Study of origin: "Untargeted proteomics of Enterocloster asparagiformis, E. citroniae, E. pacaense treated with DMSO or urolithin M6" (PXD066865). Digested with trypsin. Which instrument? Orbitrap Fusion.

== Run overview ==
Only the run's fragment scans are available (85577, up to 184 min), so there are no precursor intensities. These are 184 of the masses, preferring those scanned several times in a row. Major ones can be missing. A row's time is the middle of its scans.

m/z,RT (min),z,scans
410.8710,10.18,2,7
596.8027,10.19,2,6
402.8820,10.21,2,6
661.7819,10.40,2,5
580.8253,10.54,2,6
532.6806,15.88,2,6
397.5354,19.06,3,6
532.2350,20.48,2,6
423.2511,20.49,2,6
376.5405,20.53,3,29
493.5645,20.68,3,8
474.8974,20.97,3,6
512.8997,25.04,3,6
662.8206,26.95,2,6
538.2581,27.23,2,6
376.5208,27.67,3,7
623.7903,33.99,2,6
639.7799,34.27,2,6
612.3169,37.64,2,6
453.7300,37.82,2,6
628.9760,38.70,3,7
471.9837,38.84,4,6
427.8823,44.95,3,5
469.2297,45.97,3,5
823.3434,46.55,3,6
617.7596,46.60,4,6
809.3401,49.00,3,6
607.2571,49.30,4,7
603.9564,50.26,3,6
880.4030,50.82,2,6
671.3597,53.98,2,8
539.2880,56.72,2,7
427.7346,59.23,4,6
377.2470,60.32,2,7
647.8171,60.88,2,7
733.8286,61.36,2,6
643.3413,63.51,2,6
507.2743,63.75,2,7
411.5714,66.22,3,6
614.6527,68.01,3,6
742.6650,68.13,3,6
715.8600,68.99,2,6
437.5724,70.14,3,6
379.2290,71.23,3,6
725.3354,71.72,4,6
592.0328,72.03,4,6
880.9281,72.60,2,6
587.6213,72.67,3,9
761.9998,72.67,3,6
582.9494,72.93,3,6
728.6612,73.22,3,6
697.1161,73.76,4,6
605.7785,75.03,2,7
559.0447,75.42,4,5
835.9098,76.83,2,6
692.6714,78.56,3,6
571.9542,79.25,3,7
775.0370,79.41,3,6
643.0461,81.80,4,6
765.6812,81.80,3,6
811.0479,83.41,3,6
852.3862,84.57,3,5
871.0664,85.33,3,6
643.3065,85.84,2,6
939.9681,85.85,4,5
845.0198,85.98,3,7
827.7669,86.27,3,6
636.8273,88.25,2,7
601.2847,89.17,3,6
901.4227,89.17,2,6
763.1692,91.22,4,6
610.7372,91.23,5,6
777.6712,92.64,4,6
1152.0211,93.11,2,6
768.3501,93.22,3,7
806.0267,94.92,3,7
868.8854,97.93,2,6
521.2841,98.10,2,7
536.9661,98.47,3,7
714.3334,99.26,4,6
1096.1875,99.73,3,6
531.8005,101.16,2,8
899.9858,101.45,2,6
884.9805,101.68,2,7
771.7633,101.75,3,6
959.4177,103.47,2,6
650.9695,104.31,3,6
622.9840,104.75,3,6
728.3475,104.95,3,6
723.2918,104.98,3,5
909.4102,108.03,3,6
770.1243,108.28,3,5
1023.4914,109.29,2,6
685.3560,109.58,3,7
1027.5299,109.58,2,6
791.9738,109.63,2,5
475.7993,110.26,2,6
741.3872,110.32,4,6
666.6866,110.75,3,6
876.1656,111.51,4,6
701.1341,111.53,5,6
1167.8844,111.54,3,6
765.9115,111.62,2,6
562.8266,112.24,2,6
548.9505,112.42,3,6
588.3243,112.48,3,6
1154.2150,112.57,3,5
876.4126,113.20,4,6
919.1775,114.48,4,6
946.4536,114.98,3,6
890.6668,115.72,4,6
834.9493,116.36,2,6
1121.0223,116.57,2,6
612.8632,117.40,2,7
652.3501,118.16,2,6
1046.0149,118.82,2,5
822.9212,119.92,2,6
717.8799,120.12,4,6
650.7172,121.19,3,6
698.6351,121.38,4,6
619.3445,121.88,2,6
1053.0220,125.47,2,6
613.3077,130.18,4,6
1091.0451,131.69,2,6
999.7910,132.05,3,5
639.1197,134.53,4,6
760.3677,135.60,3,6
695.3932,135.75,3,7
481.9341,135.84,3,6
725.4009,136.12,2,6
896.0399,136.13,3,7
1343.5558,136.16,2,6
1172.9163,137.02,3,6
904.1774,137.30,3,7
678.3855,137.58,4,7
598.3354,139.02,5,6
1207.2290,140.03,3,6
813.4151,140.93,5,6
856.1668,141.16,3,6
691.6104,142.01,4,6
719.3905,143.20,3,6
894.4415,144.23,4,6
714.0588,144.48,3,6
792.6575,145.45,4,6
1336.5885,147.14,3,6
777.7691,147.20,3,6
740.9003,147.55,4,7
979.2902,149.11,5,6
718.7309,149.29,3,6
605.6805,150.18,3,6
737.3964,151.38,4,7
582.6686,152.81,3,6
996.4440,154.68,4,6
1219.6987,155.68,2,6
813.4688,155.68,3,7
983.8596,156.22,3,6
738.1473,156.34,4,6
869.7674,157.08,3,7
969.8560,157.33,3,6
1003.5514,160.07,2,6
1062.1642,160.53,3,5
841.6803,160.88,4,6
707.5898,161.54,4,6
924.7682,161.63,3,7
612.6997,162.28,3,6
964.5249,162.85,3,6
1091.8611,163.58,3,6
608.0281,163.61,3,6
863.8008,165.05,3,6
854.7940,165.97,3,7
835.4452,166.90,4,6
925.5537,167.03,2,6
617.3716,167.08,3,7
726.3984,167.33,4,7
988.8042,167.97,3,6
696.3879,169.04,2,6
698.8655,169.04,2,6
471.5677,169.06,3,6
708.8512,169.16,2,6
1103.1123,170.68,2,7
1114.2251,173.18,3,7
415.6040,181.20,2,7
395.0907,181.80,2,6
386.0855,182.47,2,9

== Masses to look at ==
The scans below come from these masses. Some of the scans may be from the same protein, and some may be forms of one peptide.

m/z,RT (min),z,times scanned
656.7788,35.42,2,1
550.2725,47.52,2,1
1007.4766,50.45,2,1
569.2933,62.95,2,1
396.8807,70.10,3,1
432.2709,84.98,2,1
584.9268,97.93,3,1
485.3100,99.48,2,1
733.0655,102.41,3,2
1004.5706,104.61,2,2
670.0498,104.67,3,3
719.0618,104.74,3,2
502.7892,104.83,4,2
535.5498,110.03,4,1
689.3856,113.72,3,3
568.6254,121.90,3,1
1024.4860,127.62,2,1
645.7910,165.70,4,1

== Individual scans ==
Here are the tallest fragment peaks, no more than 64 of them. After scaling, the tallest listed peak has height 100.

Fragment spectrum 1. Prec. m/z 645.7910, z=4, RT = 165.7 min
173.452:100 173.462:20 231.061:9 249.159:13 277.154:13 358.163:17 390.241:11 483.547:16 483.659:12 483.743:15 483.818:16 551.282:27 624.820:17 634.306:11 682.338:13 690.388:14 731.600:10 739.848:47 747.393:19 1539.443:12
First choice: none found

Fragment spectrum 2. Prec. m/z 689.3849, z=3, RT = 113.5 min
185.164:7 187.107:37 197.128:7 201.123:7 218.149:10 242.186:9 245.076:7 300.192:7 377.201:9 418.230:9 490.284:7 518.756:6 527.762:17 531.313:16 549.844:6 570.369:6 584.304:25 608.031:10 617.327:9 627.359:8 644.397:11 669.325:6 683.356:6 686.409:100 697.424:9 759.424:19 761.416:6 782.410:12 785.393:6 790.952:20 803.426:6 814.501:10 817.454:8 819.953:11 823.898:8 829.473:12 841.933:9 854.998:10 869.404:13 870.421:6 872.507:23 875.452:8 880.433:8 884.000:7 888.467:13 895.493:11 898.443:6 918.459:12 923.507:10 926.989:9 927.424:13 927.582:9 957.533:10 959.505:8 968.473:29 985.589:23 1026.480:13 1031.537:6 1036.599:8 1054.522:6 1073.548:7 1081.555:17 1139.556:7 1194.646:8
First choice: ADIKYYDVILK[Carboxymethyl]PVITEK
Confidence: fair
Could also be: none
Ions assigned:
- y6, 686.41
- b8, 968.47
- y8, 985.59
- y7, 872.51
- b9, 1081.56
- b7, 869.40
- y13^2, 819.95
- y3, 377.20
- y15^3, 627.36
- b10, 1194.65
- y4, 490.28
- y14^2, 884.00
- y9^2, 549.84

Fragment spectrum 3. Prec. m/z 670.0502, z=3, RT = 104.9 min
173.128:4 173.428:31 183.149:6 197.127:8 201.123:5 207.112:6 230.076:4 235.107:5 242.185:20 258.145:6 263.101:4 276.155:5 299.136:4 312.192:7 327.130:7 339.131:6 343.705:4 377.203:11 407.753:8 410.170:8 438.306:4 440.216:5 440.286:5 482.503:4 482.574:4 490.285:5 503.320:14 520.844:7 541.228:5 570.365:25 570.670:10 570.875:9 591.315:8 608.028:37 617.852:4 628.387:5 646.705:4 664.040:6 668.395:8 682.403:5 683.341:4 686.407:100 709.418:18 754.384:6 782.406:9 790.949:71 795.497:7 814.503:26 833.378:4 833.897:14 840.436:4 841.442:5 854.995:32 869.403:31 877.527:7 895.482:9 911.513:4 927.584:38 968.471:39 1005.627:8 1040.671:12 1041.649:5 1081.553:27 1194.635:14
First choice: ADIKYYDVILKPVITEK
Confidence: firm
Could also be: none
Ions assigned:
- y6, 686.41
- y13^2, 790.95
- b8, 968.47
- y8, 927.58
- y15^3, 608.03
- y14^2, 855.00
- b7, 869.40
- b9, 1081.55
- y7, 814.50
- int(IK), 242.19
- y12^2, 709.42
- b10, 1194.64
- y9, 1040.67
- y3, 377.20
- int(PV), 197.13
- y7^2, 407.75
- b5, 591.32
- y6-18, 668.40
- int(YY), 327.13
- y9^2, 520.84
- y2-18, 258.15
- precursor-18^3, 664.04
- int(YYDV), 541.23
- y2, 276.16
- y4, 490.29
- int(YY-28), 299.14
- y6^2, 343.71
- int(LKPV), 438.31

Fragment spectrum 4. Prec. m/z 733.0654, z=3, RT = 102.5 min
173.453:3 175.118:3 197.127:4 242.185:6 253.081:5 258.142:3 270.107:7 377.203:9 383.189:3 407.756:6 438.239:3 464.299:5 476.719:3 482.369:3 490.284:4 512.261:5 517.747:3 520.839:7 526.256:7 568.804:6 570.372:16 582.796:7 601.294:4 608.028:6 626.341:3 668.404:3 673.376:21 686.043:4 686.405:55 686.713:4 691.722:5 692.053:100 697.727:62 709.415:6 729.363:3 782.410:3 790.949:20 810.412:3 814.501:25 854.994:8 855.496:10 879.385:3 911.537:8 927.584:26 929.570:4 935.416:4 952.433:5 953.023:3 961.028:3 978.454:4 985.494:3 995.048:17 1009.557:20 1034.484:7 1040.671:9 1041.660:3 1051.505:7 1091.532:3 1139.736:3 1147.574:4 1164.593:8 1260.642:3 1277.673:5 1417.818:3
Relative to scan 3, the neutral mass is about 189.05 Da heavier. Recurring here: scan 3's y7^2, y8, y9, y9^2, y12^2, y13^2, y14^2 and y15^3.
First choice: [Acetyl]-M[Oxidation]ADIKYYDVILKPVITEK
Confidence: firm
Could also be: none
Ions assigned:
- y6, 686.41
- y8, 927.58
- y7, 814.50
- y13^2, 790.95
- y10^2, 570.37
- y14^2 iso1, 855.50
- y3, 377.20
- y9, 1040.67
- y15^2, 911.54
- y14^2, 854.99
- y9^2, 520.84
- y15^3, 608.03
- y7^2, 407.76
- y12^2, 709.42
- y8^2, 464.30
- y4, 490.28
- y10, 1139.74
- y2-18, 258.14
- y12, 1417.82

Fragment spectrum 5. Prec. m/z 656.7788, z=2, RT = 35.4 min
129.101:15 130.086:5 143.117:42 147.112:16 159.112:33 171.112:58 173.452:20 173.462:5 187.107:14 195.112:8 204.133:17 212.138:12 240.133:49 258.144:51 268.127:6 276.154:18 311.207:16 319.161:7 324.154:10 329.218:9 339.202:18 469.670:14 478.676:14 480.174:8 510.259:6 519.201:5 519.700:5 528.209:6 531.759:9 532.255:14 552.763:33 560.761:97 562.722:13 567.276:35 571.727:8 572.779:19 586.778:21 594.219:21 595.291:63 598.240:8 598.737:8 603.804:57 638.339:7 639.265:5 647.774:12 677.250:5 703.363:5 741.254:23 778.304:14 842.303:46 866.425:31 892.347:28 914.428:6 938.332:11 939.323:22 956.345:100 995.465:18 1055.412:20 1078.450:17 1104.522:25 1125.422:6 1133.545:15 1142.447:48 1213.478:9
First choice: VASVNTM[+15.9949]NC[+58.0055]DGK
Confidence: good
Could also be: none
Ions assigned:
- y8, 956.35
- b2, 171.11
- b3, 258.14
- b3-18, 240.13
- y10, 1142.45
- y7, 842.30
- a2, 143.12
- y8-64, 892.35
- y6, 741.25
- y8-17, 939.32
- y5, 594.22
- y9, 1055.41
- b4-18, 339.20
- y10-64, 1078.45
- y2, 204.13
- y1, 147.11
- y1-18, 129.10
- y8^2, 478.68
- y8-18^2, 469.67
- y2-17, 187.11
- y7-64, 778.30
- y10-18^2, 562.72
- precursor-18^2, 647.77
- y8-18, 938.33
- y11, 1213.48
- y10^2, 571.73
- y11-17^2, 598.74
- y11-18^2, 598.24
- y4, 480.17
- y3, 319.16
- y9^2, 528.21
- y10-17, 1125.42
- y6-64, 677.25
- y9-17^2, 519.70
- y9-18^2, 519.20
- y1-17, 130.09

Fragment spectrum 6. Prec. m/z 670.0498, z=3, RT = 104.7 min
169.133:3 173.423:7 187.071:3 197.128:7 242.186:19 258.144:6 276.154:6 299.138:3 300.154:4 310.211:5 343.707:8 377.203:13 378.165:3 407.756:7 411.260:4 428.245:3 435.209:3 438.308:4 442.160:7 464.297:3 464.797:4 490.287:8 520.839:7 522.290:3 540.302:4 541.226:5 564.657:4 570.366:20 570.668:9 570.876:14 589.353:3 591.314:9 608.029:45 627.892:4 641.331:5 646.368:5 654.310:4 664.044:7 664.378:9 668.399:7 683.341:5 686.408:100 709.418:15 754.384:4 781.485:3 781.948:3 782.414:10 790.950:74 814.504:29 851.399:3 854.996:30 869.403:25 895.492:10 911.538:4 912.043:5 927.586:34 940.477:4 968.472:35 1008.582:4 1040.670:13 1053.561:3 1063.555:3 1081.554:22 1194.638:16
Same precursor as scan 3 and at about the same time. Recurring here: that scan's y7^2, y8, y9, y9^2, y12^2, y13^2, y14^2 and y15^3.
First choice: ADIKYYDVILKPVITEK
Confidence: firm
Could also be: none
Ions assigned:
- y6, 686.41
- y13^2, 790.95
- y15^3, 608.03
- b8, 968.47
- y8, 927.59
- y14^2, 855.00
- y7, 814.50
- b7, 869.40
- b9, 1081.55
- int(IK), 242.19
- b10, 1194.64
- y12^2, 709.42
- y3, 377.20
- y9, 1040.67
- precursor-17^3, 664.38
- b5, 591.31
- y4, 490.29
- y6^2, 343.71
- int(YYD), 442.16
- y9^2, 520.84
- precursor-18^3, 664.04
- y6-18, 668.40
- y7^2, 407.76
- int(PV), 197.13
- y2, 276.15
- y2-18, 258.14
- y16^3, 646.37
- int(YYDV), 541.23
- y15^2 iso1, 912.04
- int(PVI), 310.21
- y11^2, 627.89
- a8, 940.48
- int(PVITE), 540.30
- y15^2, 911.54
- y8^2 iso1, 464.80
- int(PVIT), 411.26
- int(LKPV), 438.31
- b3, 300.15
- b7^2, 435.21
- y8^2, 464.30
- int(YDV), 378.17
- a9, 1053.56
- b2, 187.07
- b4, 428.25
- y13-18^2, 781.95
- y5, 589.35
- b7-18, 851.40
- int(PV-28), 169.13

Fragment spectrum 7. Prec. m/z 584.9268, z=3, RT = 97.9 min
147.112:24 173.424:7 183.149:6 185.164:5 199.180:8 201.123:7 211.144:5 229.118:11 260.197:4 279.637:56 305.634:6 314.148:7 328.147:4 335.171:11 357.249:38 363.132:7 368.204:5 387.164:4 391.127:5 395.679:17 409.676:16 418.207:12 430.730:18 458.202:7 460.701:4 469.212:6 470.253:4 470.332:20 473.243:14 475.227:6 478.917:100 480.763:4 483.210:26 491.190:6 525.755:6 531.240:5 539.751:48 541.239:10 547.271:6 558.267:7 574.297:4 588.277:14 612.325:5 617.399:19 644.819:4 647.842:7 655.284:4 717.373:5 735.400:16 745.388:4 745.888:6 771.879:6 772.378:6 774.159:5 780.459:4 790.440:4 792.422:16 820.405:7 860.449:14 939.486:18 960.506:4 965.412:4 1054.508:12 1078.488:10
First choice: none found

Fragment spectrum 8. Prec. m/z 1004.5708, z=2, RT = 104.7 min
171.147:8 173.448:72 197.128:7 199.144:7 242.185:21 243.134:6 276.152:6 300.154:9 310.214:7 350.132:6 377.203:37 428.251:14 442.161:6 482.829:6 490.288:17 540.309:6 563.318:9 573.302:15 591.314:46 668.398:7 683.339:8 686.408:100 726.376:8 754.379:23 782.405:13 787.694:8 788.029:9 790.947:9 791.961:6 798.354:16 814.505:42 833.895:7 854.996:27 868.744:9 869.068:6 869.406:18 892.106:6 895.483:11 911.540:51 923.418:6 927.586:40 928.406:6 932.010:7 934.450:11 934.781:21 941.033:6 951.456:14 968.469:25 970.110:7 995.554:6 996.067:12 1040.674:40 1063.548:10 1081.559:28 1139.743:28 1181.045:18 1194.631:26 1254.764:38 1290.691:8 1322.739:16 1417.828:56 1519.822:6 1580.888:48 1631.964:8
The same neutral mass as scan 6, in a different charge state and at about the same time. Recurring here: that scan's y4, y6, y7, y8, y9, y13^2, y14^2 and y15^2.
First choice: ADIKYYDVILKPVITEK
Confidence: firm
Could also be: none
Ions assigned:
- y6, 686.41
- y12, 1417.83
- y15^2, 911.54
- y13, 1580.89
- b5, 591.31
- y7, 814.51
- y8, 927.59
- y9, 1040.67
- y11, 1254.76
- y3, 377.20
- b9, 1081.56
- y10, 1139.74
- y14^2, 855.00
- b10, 1194.63
- b8, 968.47
- b6, 754.38
- int(IK), 242.19
- b7, 869.41
- y4, 490.29
- b11, 1322.74
- b5-18, 573.30
- b4, 428.25
- b8-17, 951.46
- precursor-17^2, 996.07
- b9-18, 1063.55
- b3, 300.15
- y13^2, 790.95
- a5, 563.32
- int(PVI), 310.21
- int(PV), 197.13
- y6-18, 668.40
- int(YYD), 442.16
- precursor-18^2, 995.55
- y2, 276.15

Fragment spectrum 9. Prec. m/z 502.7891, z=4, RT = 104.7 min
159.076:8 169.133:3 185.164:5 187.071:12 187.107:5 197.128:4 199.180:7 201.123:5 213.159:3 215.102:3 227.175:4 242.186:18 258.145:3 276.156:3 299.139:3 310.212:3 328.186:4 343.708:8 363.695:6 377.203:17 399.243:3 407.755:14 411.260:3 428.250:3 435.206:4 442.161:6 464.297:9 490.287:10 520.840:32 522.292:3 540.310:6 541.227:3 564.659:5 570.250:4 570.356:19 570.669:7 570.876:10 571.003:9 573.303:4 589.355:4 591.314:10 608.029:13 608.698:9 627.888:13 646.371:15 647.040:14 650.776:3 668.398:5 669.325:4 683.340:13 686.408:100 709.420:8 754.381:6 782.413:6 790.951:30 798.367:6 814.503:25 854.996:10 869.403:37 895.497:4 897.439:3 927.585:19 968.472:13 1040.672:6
Same neutral mass as scan 8, at another charge and at about the same time. The peaks in common include scan 8's y3, y4, y6, y7, y8, y9, y13^2 and y14^2.
First choice: ADIKYYDVILKPVITEK
Confidence: firm
Could also be: none
Ions assigned:
- y6, 686.41
- b7, 869.40
- y9^2, 520.84
- y13^2, 790.95
- y7, 814.50
- y8, 927.59
- int(IK), 242.19
- y3, 377.20
- y16^3, 646.37
- y7^2, 407.76
- y11^2, 627.89
- b8, 968.47
- y15^3, 608.03
- b2, 187.07
- b5, 591.31
- y14^2, 855.00
- y4, 490.29
- y8^2, 464.30
- y12^2, 709.42
- y6^2, 343.71
- a2, 159.08
- int(IL-28), 199.18
- b6, 754.38
- int(YYD), 442.16
- y9, 1040.67
- int(VI-28), 185.16
- y6-18, 668.40
- int(DV-28), 187.11
- int(PV), 197.13
- int(DVI), 328.19
- b5-18, 573.30
- int(IL), 227.18
- y5, 589.36
- b7^2, 435.21
- int(VI), 213.16
- int(PV-28), 169.13
- b4, 428.25
- y2, 276.16
- y2-18, 258.15
- y7-17^2, 399.24
- int(PVI), 310.21
- int(PVIT), 411.26
- int(DV), 215.10
- int(YYDV), 541.23

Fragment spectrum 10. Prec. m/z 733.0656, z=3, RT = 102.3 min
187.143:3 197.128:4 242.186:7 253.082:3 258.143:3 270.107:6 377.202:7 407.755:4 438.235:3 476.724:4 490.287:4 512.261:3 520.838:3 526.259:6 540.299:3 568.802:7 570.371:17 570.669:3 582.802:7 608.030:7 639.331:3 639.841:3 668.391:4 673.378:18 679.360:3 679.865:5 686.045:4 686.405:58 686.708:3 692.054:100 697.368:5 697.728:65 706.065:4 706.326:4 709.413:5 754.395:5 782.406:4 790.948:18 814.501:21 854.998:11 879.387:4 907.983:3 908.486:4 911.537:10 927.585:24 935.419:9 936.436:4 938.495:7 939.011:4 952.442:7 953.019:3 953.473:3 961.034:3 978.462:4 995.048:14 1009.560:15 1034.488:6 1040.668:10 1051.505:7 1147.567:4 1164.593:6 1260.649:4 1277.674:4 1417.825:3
Same precursor as scan 4 and at about the same time. The peaks in common include scan 4's y9^2, y10^2, y12, y12^2, y13^2, y14^2, y15^2 and y15^3.
First choice: [Acetyl]-M[Oxidation]ADIKYYDVILKPVITEK
Confidence: firm
Could also be: none
Ions assigned:
- y6, 686.41
- y8, 927.59
- y7, 814.50
- y13^2, 790.95
- y10^2, 570.37
- y14^2, 855.00
- y15^2, 911.54
- y9, 1040.67
- y15^3, 608.03
- y3, 377.20
- y12^2, 709.41
- y7^2, 407.76
- y4, 490.29
- y6-18, 668.39
- y9^2, 520.84
- y12, 1417.83
- int(PVITE), 540.30
- y2-18, 258.14

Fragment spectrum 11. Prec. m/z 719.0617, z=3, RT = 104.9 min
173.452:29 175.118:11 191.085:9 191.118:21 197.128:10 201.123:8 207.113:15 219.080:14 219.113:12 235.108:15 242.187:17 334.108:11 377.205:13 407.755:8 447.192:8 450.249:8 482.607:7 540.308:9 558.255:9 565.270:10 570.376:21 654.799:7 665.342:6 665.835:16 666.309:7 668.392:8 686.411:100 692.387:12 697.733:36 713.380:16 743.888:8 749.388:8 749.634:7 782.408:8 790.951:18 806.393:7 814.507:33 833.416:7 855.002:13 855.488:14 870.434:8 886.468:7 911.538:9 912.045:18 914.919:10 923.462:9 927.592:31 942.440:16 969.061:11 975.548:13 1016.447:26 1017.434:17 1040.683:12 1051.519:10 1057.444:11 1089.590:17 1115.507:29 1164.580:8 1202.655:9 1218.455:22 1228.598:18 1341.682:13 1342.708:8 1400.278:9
Against scan 4, this peptide measures about 42.01 Da lighter. The peaks in common include that scan's y7, y7^2, y8, y9, y10^2, y13^2, y14^2 and y15^2.
First choice: M[Oxidation]ADIKYYDVILKPVITEK
Confidence: firm
Could also be: none
Ions assigned:
- y6, 686.41
- precursor-64^3, 697.73
- y7, 814.51
- y8, 927.59
- b9, 1115.51
- b8, 1016.45
- y10^2, 570.38
- y13^2, 790.95
- y15^2 iso1, 912.05
- b10, 1228.60
- int(IK), 242.19
- precursor-17^3, 713.38
- b2, 219.08
- b11, 1341.68
- y14^2, 855.00
- y3, 377.21
- y9, 1040.68
- b3, 334.11
- y16^2, 969.06
- int(PV), 197.13
- b9-64, 1051.52
- y15^2, 911.54
- a2, 191.09
- b9^2, 558.26
- int(PVITE), 540.31
- b4, 447.19
- y7^2, 407.76
- y6-18, 668.39

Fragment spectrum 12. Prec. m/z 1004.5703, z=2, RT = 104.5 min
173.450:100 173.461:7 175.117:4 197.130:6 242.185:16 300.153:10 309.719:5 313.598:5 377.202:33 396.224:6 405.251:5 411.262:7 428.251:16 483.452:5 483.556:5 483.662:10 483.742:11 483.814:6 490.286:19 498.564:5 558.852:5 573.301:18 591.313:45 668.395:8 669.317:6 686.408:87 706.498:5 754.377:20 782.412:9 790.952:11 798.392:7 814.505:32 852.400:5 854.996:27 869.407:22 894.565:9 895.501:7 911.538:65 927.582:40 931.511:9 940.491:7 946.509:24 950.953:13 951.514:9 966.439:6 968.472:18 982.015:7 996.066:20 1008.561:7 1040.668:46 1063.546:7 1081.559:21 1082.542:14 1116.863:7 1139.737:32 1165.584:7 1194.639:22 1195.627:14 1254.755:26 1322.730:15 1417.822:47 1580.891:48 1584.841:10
The same precursor as scan 8 and at about the same time. Shared peaks include scan 8's y9, y10, y11, y12, y13, y13^2, y14^2 and y15^2.
First choice: ADIKYYDVILKPVITEK
Confidence: firm
Could also be: none
Ions assigned:
- y6, 686.41
- y15^2, 911.54
- y13, 1580.89
- y12, 1417.82
- y9, 1040.67
- b5, 591.31
- y8, 927.58
- y3, 377.20
- y7, 814.51
- y10, 1139.74
- y14^2, 855.00
- y11, 1254.76
- b10, 1194.64
- b7, 869.41
- b9, 1081.56
- b6, 754.38
- precursor-17^2, 996.07
- y4, 490.29
- b8, 968.47
- b5-18, 573.30
- int(IK), 242.19
- b4, 428.25
- b11, 1322.73
- y13^2, 790.95
- b3, 300.15
- b16^2, 931.51
- y6-18, 668.40
- int(PVIT), 411.26
- b9-18, 1063.55
- int(PV), 197.13
- int(IKY), 405.25

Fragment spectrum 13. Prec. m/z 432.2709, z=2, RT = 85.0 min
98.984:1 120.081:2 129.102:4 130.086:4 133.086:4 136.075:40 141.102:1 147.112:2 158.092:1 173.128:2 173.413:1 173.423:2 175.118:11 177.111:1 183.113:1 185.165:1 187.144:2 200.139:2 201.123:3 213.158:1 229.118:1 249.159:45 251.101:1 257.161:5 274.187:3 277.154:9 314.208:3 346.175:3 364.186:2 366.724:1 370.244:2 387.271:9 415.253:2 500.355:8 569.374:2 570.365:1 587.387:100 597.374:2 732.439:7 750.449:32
First choice: IYSLIVR
Confidence: firm
Could also be: none
Ions assigned:
- y5, 587.39
- a2, 249.16
- immonium Y, 136.08
- y6, 750.45
- y1, 175.12
- y3, 387.27
- b2, 277.15
- y4, 500.36
- y6-18, 732.44
- y2-17, 257.16
- b3-18, 346.18
- int(SLI), 314.21
- y2, 274.19
- int(SL), 201.12
- b3, 364.19
- int(SL-28), 173.13
- y3-17, 370.24
- y5-18, 569.37
- y6-18^2, 366.72
- int(YS), 251.10
- y5-17, 570.37
- int(IV-28), 185.17
- int(SL-18), 183.11
- y1-17, 158.09
- int(IV), 213.16

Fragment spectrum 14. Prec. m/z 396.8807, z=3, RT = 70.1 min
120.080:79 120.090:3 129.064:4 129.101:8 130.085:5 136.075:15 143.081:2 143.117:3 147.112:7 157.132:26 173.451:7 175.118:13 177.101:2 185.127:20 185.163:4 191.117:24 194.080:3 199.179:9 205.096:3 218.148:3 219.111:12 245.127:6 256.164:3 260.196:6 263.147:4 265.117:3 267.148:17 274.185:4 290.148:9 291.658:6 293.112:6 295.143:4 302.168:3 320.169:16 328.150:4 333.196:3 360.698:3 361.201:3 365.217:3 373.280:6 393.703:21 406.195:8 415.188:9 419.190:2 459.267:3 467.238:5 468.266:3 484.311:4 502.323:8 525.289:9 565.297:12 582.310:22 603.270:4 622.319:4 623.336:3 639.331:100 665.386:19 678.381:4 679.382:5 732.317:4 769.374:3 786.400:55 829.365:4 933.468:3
First choice: IAAFFGGGGHVR
Confidence: firm
Could also be: none
Ions assigned:
- y7, 639.33
- immonium F, 120.08
- y8, 786.40
- a2, 157.13
- int(AF-28), 191.12
- y6, 582.31
- y8^2, 393.70
- b2, 185.13
- int(FF-28), 267.15
- y7^2, 320.17
- y1, 175.12
- int(AF), 219.11
- int(AAF), 290.15
- y5, 525.29
- y6^2, 291.66
- y9^2, 467.24
- int(FF), 295.14
- y5^2, 263.15
- y2, 274.19
- y9, 933.47
- int(FG), 205.10
- b3, 256.16
- y8-17, 769.37
- y4, 468.27
- int(AA), 143.08
- int(FG-28), 177.10

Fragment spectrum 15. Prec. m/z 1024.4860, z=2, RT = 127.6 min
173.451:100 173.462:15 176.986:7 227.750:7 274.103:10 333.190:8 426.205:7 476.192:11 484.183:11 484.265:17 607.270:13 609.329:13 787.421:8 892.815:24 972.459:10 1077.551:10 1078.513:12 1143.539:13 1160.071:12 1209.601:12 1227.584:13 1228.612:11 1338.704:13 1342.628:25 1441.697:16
First choice: TGDLGYVDEDNFLYITGR
Confidence: good
Could also be: none
Ions assigned:
- y11, 1342.63
- y12, 1441.70
- y10, 1227.58
- y5, 609.33
- b6, 607.27
- y10-18, 1209.60
- b3, 274.10
- y3, 333.19
- b5-18, 426.21

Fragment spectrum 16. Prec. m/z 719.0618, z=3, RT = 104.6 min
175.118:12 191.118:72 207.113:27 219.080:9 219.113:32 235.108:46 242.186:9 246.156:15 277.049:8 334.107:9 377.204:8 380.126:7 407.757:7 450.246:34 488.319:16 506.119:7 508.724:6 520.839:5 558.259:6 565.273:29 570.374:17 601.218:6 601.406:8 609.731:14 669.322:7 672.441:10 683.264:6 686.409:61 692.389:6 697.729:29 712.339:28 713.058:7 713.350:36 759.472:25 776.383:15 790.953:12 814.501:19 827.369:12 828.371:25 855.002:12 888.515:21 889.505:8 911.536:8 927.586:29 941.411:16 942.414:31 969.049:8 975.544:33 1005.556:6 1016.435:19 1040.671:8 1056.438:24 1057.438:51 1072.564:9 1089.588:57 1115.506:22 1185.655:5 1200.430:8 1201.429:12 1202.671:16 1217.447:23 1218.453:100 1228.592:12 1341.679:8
The same precursor as scan 11 and at about the same time. The peaks in common include that scan's y7^2, y8, y9, y10^2, y13^2, y14^2, y15^2 and y16^2.
First choice: M[Oxidation]ADIKYYDVILKPVITEK
Confidence: firm
Could also be: none
Ions assigned:
- y6, 686.41
- precursor-64^3, 697.73
- y8, 927.59
- b9, 1115.51
- y7, 814.50
- b8, 1016.44
- y10^2, 570.37
- y13^2, 790.95
- y14^2, 855.00
- b10, 1228.59
- b3, 334.11
- b2, 219.08
- y9, 1040.67
- y3, 377.20
- b11, 1341.68
- y15^2, 911.54
- y16^2, 969.05
- y7^2, 407.76
- precursor-18^3, 713.06
- b9^2, 558.26
- b8^2, 508.72
- y9^2, 520.84

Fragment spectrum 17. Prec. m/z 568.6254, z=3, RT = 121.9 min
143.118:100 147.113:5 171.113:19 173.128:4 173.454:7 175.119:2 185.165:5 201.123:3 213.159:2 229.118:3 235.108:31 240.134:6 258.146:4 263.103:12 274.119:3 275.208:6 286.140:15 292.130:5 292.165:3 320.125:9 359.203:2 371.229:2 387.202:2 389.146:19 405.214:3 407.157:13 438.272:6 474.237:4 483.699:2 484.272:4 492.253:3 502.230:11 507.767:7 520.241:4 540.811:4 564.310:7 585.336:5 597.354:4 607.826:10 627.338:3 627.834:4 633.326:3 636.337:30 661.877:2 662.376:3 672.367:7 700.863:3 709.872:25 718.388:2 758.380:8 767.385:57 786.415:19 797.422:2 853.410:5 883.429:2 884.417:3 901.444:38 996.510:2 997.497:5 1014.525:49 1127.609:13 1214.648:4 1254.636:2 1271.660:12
First choice: GIDFGSIIDNSFYKK
Confidence: firm
Could also be: none
Ions assigned:
- a2, 143.12
- y13^2, 767.39
- y8, 1014.53
- y7, 901.44
- int(SF), 235.11
- y11^2, 636.34
- y12^2, 709.87
- y6, 786.42
- b2, 171.11
- b3, 286.14
- y9, 1127.61
- int(DFGS), 407.16
- int(DF), 263.10
- y11, 1271.66
- y10^2, 607.83
- int(DFG), 320.13
- y13-18^2, 758.38
- y8^2, 507.77
- y9^2, 564.31
- y5, 672.37
- y2, 275.21
- y3, 438.27
- y1, 147.11
- int(FGS), 292.13
- y4, 585.34
- y8-17, 997.50
- int(SI-28), 173.13
- y10, 1214.65
- a3, 258.15
- int(SI), 201.12
- int(FGSI), 405.21
- y7-17, 884.42
- int(ID), 229.12
- int(YK), 292.17
- y12-18^2, 700.86
- int(FGS-18), 274.12
- y8-18, 996.51
- y11-17, 1254.64
- int(GSII), 371.23
- y7-18, 883.43

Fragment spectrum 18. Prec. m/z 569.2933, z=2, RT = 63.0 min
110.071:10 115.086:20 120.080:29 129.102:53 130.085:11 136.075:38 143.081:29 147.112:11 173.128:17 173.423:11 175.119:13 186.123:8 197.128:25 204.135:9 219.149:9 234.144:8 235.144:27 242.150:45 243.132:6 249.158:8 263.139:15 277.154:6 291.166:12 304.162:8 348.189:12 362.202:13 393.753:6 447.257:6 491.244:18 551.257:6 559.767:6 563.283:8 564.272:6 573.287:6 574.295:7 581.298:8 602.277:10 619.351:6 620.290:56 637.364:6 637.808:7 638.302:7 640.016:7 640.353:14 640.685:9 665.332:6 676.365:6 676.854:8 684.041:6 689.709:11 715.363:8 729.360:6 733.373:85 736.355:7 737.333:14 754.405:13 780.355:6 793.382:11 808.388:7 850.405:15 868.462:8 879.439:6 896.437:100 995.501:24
First choice: AAVYLEEASGK
Confidence: firm
Could also be: none
Ions assigned:
- y8, 896.44
- y7, 733.37
- y6, 620.29
- y1-18, 129.10
- b3, 242.15
- immonium Y, 136.08
- b2, 143.08
- int(VY-28), 235.14
- y9, 995.50
- a2, 115.09
- y5, 491.24
- int(VY), 263.14
- y4, 362.20
- y3, 291.17
- y1-17, 130.09
- y1, 147.11
- y6-18, 602.28
- y2, 204.14
- y7-18, 715.36
- int(YL-28), 249.16
- y2-18, 186.12
- int(YL), 277.15
- int(AVYL), 447.26
- int(LE), 243.13

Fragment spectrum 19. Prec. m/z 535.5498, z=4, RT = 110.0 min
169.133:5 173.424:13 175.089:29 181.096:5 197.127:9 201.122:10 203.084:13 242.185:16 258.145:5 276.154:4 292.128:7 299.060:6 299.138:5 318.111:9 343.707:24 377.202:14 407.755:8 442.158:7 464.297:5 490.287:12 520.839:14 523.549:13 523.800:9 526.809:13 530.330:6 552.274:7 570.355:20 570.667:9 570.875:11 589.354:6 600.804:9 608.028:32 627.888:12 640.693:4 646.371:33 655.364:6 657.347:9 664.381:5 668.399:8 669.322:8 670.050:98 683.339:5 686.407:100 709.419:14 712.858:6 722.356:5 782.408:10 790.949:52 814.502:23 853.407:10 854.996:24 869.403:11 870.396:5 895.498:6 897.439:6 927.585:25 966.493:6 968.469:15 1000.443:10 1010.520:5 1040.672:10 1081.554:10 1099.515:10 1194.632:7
Compared with scan 11, the neutral mass is about 15.99 Da lighter. The peaks in common include scan 11's y3, y6, y7, y7^2, y8, y9, y13^2 and y14^2. Shifted by that mass: scan 11's b2 to 203.08, b3 to 318.11, b8 to 1000.44, b9 to 1099.52.
First choice: MADIKYYDVILKPVITEK
Confidence: firm
Could also be: none
Ions assigned:
- y6, 686.41
- y17^3, 670.05
- y13^2, 790.95
- y16^3, 646.37
- y15^3, 608.03
- a2, 175.09
- y8, 927.59
- y6^2, 343.71
- y14^2, 855.00
- y7, 814.50
- int(IK), 242.19
- y3, 377.20
- y12^2, 709.42
- y9^2, 520.84
- b2, 203.08
- y4, 490.29
- y11^2, 627.89
- y9, 1040.67
- b8, 1000.44
- b9, 1099.52
- int(PV), 197.13
- b3, 318.11
- y6-18, 668.40
- y7^2, 407.76
- int(YYD), 442.16
- y5, 589.35
- y2-18, 258.15
- int(PV-28), 169.13
- y8^2, 464.30
- b6, 722.36
- y2, 276.15

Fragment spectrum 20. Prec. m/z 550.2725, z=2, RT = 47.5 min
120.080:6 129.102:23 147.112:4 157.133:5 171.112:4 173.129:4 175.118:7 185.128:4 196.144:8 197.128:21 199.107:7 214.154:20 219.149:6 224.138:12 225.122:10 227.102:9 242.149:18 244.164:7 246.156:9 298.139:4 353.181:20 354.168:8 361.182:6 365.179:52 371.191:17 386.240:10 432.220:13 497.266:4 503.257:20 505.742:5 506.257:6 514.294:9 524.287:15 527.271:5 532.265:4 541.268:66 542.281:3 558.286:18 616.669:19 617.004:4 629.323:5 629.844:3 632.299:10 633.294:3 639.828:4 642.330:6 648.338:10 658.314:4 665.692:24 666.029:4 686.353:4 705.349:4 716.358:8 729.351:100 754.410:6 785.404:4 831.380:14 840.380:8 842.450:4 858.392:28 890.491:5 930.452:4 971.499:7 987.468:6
First choice: QLEPEAADRA
Confidence: firm
Could also be: none
Ions assigned:
- y7, 729.35
- precursor-18^2, 541.27
- y7^2, 365.18
- y8, 858.39
- y5, 503.26
- a2, 214.15
- b3-18, 353.18
- b2, 242.15
- b3, 371.19
- y4, 432.22
- b2-18, 224.14
- y6, 632.30
- b2-17, 225.12
- y2, 246.16
- int(EP), 227.10
- y8-18, 840.38
- b3-17, 354.17
- int(EP-28), 199.11
- y3, 361.18
- b9^2, 505.74
- int(PEA), 298.14

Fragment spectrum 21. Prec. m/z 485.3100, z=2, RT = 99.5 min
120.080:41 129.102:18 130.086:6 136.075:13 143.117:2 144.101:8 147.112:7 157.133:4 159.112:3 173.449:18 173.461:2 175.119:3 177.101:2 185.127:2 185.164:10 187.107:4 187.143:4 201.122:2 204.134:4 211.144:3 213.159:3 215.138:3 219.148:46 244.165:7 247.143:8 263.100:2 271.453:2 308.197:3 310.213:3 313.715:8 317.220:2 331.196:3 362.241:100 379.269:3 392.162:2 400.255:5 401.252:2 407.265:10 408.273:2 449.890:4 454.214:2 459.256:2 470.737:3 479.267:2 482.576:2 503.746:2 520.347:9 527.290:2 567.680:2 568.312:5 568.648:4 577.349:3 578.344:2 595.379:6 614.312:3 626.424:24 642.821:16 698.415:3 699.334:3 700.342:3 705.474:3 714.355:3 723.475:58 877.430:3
First choice: FVPPLVIGK
Confidence: firm
Could also be: none
Ions assigned:
- y7^2, 362.24
- y7, 723.48
- a2, 219.15
- immonium F, 120.08
- y6, 626.42
- y1-18, 129.10
- int(LV-28), 185.16
- int(VPPL), 407.27
- int(PPLVI), 520.35
- b2, 247.14
- y6^2, 313.72
- y1, 147.11
- y1-17, 130.09
- y2, 204.13
- y2-17, 187.11
- int(PPL), 308.20
- int(PLV), 310.21
- int(PL), 211.14
- int(LV), 213.16
- y3, 317.22

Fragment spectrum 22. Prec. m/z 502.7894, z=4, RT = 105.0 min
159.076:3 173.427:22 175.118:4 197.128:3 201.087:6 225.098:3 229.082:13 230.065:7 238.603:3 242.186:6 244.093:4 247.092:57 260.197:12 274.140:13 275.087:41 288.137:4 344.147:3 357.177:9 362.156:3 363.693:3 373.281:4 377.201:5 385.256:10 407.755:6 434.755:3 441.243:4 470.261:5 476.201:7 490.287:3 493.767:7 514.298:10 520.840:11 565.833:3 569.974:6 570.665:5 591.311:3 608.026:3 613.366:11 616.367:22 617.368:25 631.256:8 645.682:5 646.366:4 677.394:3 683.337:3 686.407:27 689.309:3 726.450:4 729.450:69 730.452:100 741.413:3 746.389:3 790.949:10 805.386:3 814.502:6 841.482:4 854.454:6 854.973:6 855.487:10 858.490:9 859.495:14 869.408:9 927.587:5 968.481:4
The same neutral mass as scan 3, at another charge and at about the same time. The peaks in common include scan 3's y4, y6, y7, y7^2, y8, y9^2, y13^2 and y15^3.
First choice: ADIKYYDVILKPVITEK
Confidence: firm
Could also be: none
Ions assigned:
- y6, 686.41
- y9^2, 520.84
- y13^2, 790.95
- b7, 869.41
- b15-17^2, 858.49
- y7, 814.50
- y7^2, 407.76
- y8, 927.59
- y3, 377.20
- y16^3, 646.37
- b8, 968.48
- b5, 591.31
- a2, 159.08
- y4, 490.29
- y15^3, 608.03

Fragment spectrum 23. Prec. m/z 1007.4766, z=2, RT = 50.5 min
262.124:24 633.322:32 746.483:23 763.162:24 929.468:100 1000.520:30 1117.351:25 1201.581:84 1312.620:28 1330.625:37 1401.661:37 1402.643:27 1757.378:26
First choice: ANEGIQAEGGSAPAQTGAAGEK
Confidence: good
Could also be: none
Ions assigned:
- y10, 929.47
- y14, 1201.58
- y15, 1330.63
- y16, 1401.66
- y7, 633.32
- y15-18, 1312.62

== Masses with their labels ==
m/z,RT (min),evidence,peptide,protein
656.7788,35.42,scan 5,VASVNTM[+15.9949]NC[+58.0055]DGK,a variant or close relative of rplW
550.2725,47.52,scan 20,QLEPEAADRA,Bifunctional oligoribonuclease/PAP phosphatase NrnA (A0A3E2VD61)
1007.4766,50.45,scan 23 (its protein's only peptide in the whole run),ANEGIQAEGGSAPAQTGAAGEK,Peptide/nickel transport system substrate-binding protein (A0ABV2FXS4) (rests on one peptide)
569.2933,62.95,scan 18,AAVYLEEASGK,a variant or close relative of Bifunctional oligoribonuclease/PAP phosphatase NrnA (A0A3E2VD61)
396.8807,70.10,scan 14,IAAFFGGGGHVR,Bifunctional oligoribonuclease/PAP phosphatase NrnA (A0A3E2VD61)
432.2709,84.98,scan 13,IYSLIVR,Long-chain acyl-CoA synthetase (A0ABV2FYM7)
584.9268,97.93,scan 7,unlabelled,-
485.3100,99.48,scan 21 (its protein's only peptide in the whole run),FVPPLVIGK,argD (rests on one peptide)
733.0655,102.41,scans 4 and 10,[Acetyl]-M[Oxidation]ADIKYYDVILKPVITEK,rplW
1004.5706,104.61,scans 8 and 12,ADIKYYDVILKPVITEK,rplW
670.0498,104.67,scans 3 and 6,ADIKYYDVILKPVITEK,rplW
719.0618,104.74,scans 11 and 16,M[Oxidation]ADIKYYDVILKPVITEK,rplW
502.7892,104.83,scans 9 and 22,ADIKYYDVILKPVITEK,rplW
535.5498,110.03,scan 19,MADIKYYDVILKPVITEK,rplW
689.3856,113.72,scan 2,ADIKYYDVILK[Carboxymethyl]PVITEK (uncertain),"rplW, if the peptide is right"
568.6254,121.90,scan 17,GIDFGSIIDNSFYKK,Bifunctional oligoribonuclease/PAP phosphatase NrnA (A0A3E2VD61)
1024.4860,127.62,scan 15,TGDLGYVDEDNFLYITGR,Long-chain acyl-CoA synthetase (A0ABV2FYM7)
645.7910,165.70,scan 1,unlabelled,-

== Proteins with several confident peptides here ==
- Scans 3, 4, 5, 6, 8, 9, 10, 11, 12, 16, 19 and 22: 3 peptides of Large ribosomal subunit protein uL23 (rplW, A0ABV1D9H2, Enterocloster hominis) or of its close relatives. Scan 2 may belong here too.
- Scans 13 and 15: 2 peptides of Long-chain acyl-CoA synthetase (ABID13_002781, A0ABV2FYM7, Enterocloster citroniae). These scans cover residues 384-401 and 481-487 of its 502 residues.
- Scans 14, 17, 18 and 20: 4 peptides of Bifunctional oligoribonuclease/PAP phosphatase NrnA (ABID13_004727, A0A3E2VD61, Enterocloster citroniae) or of its close relatives.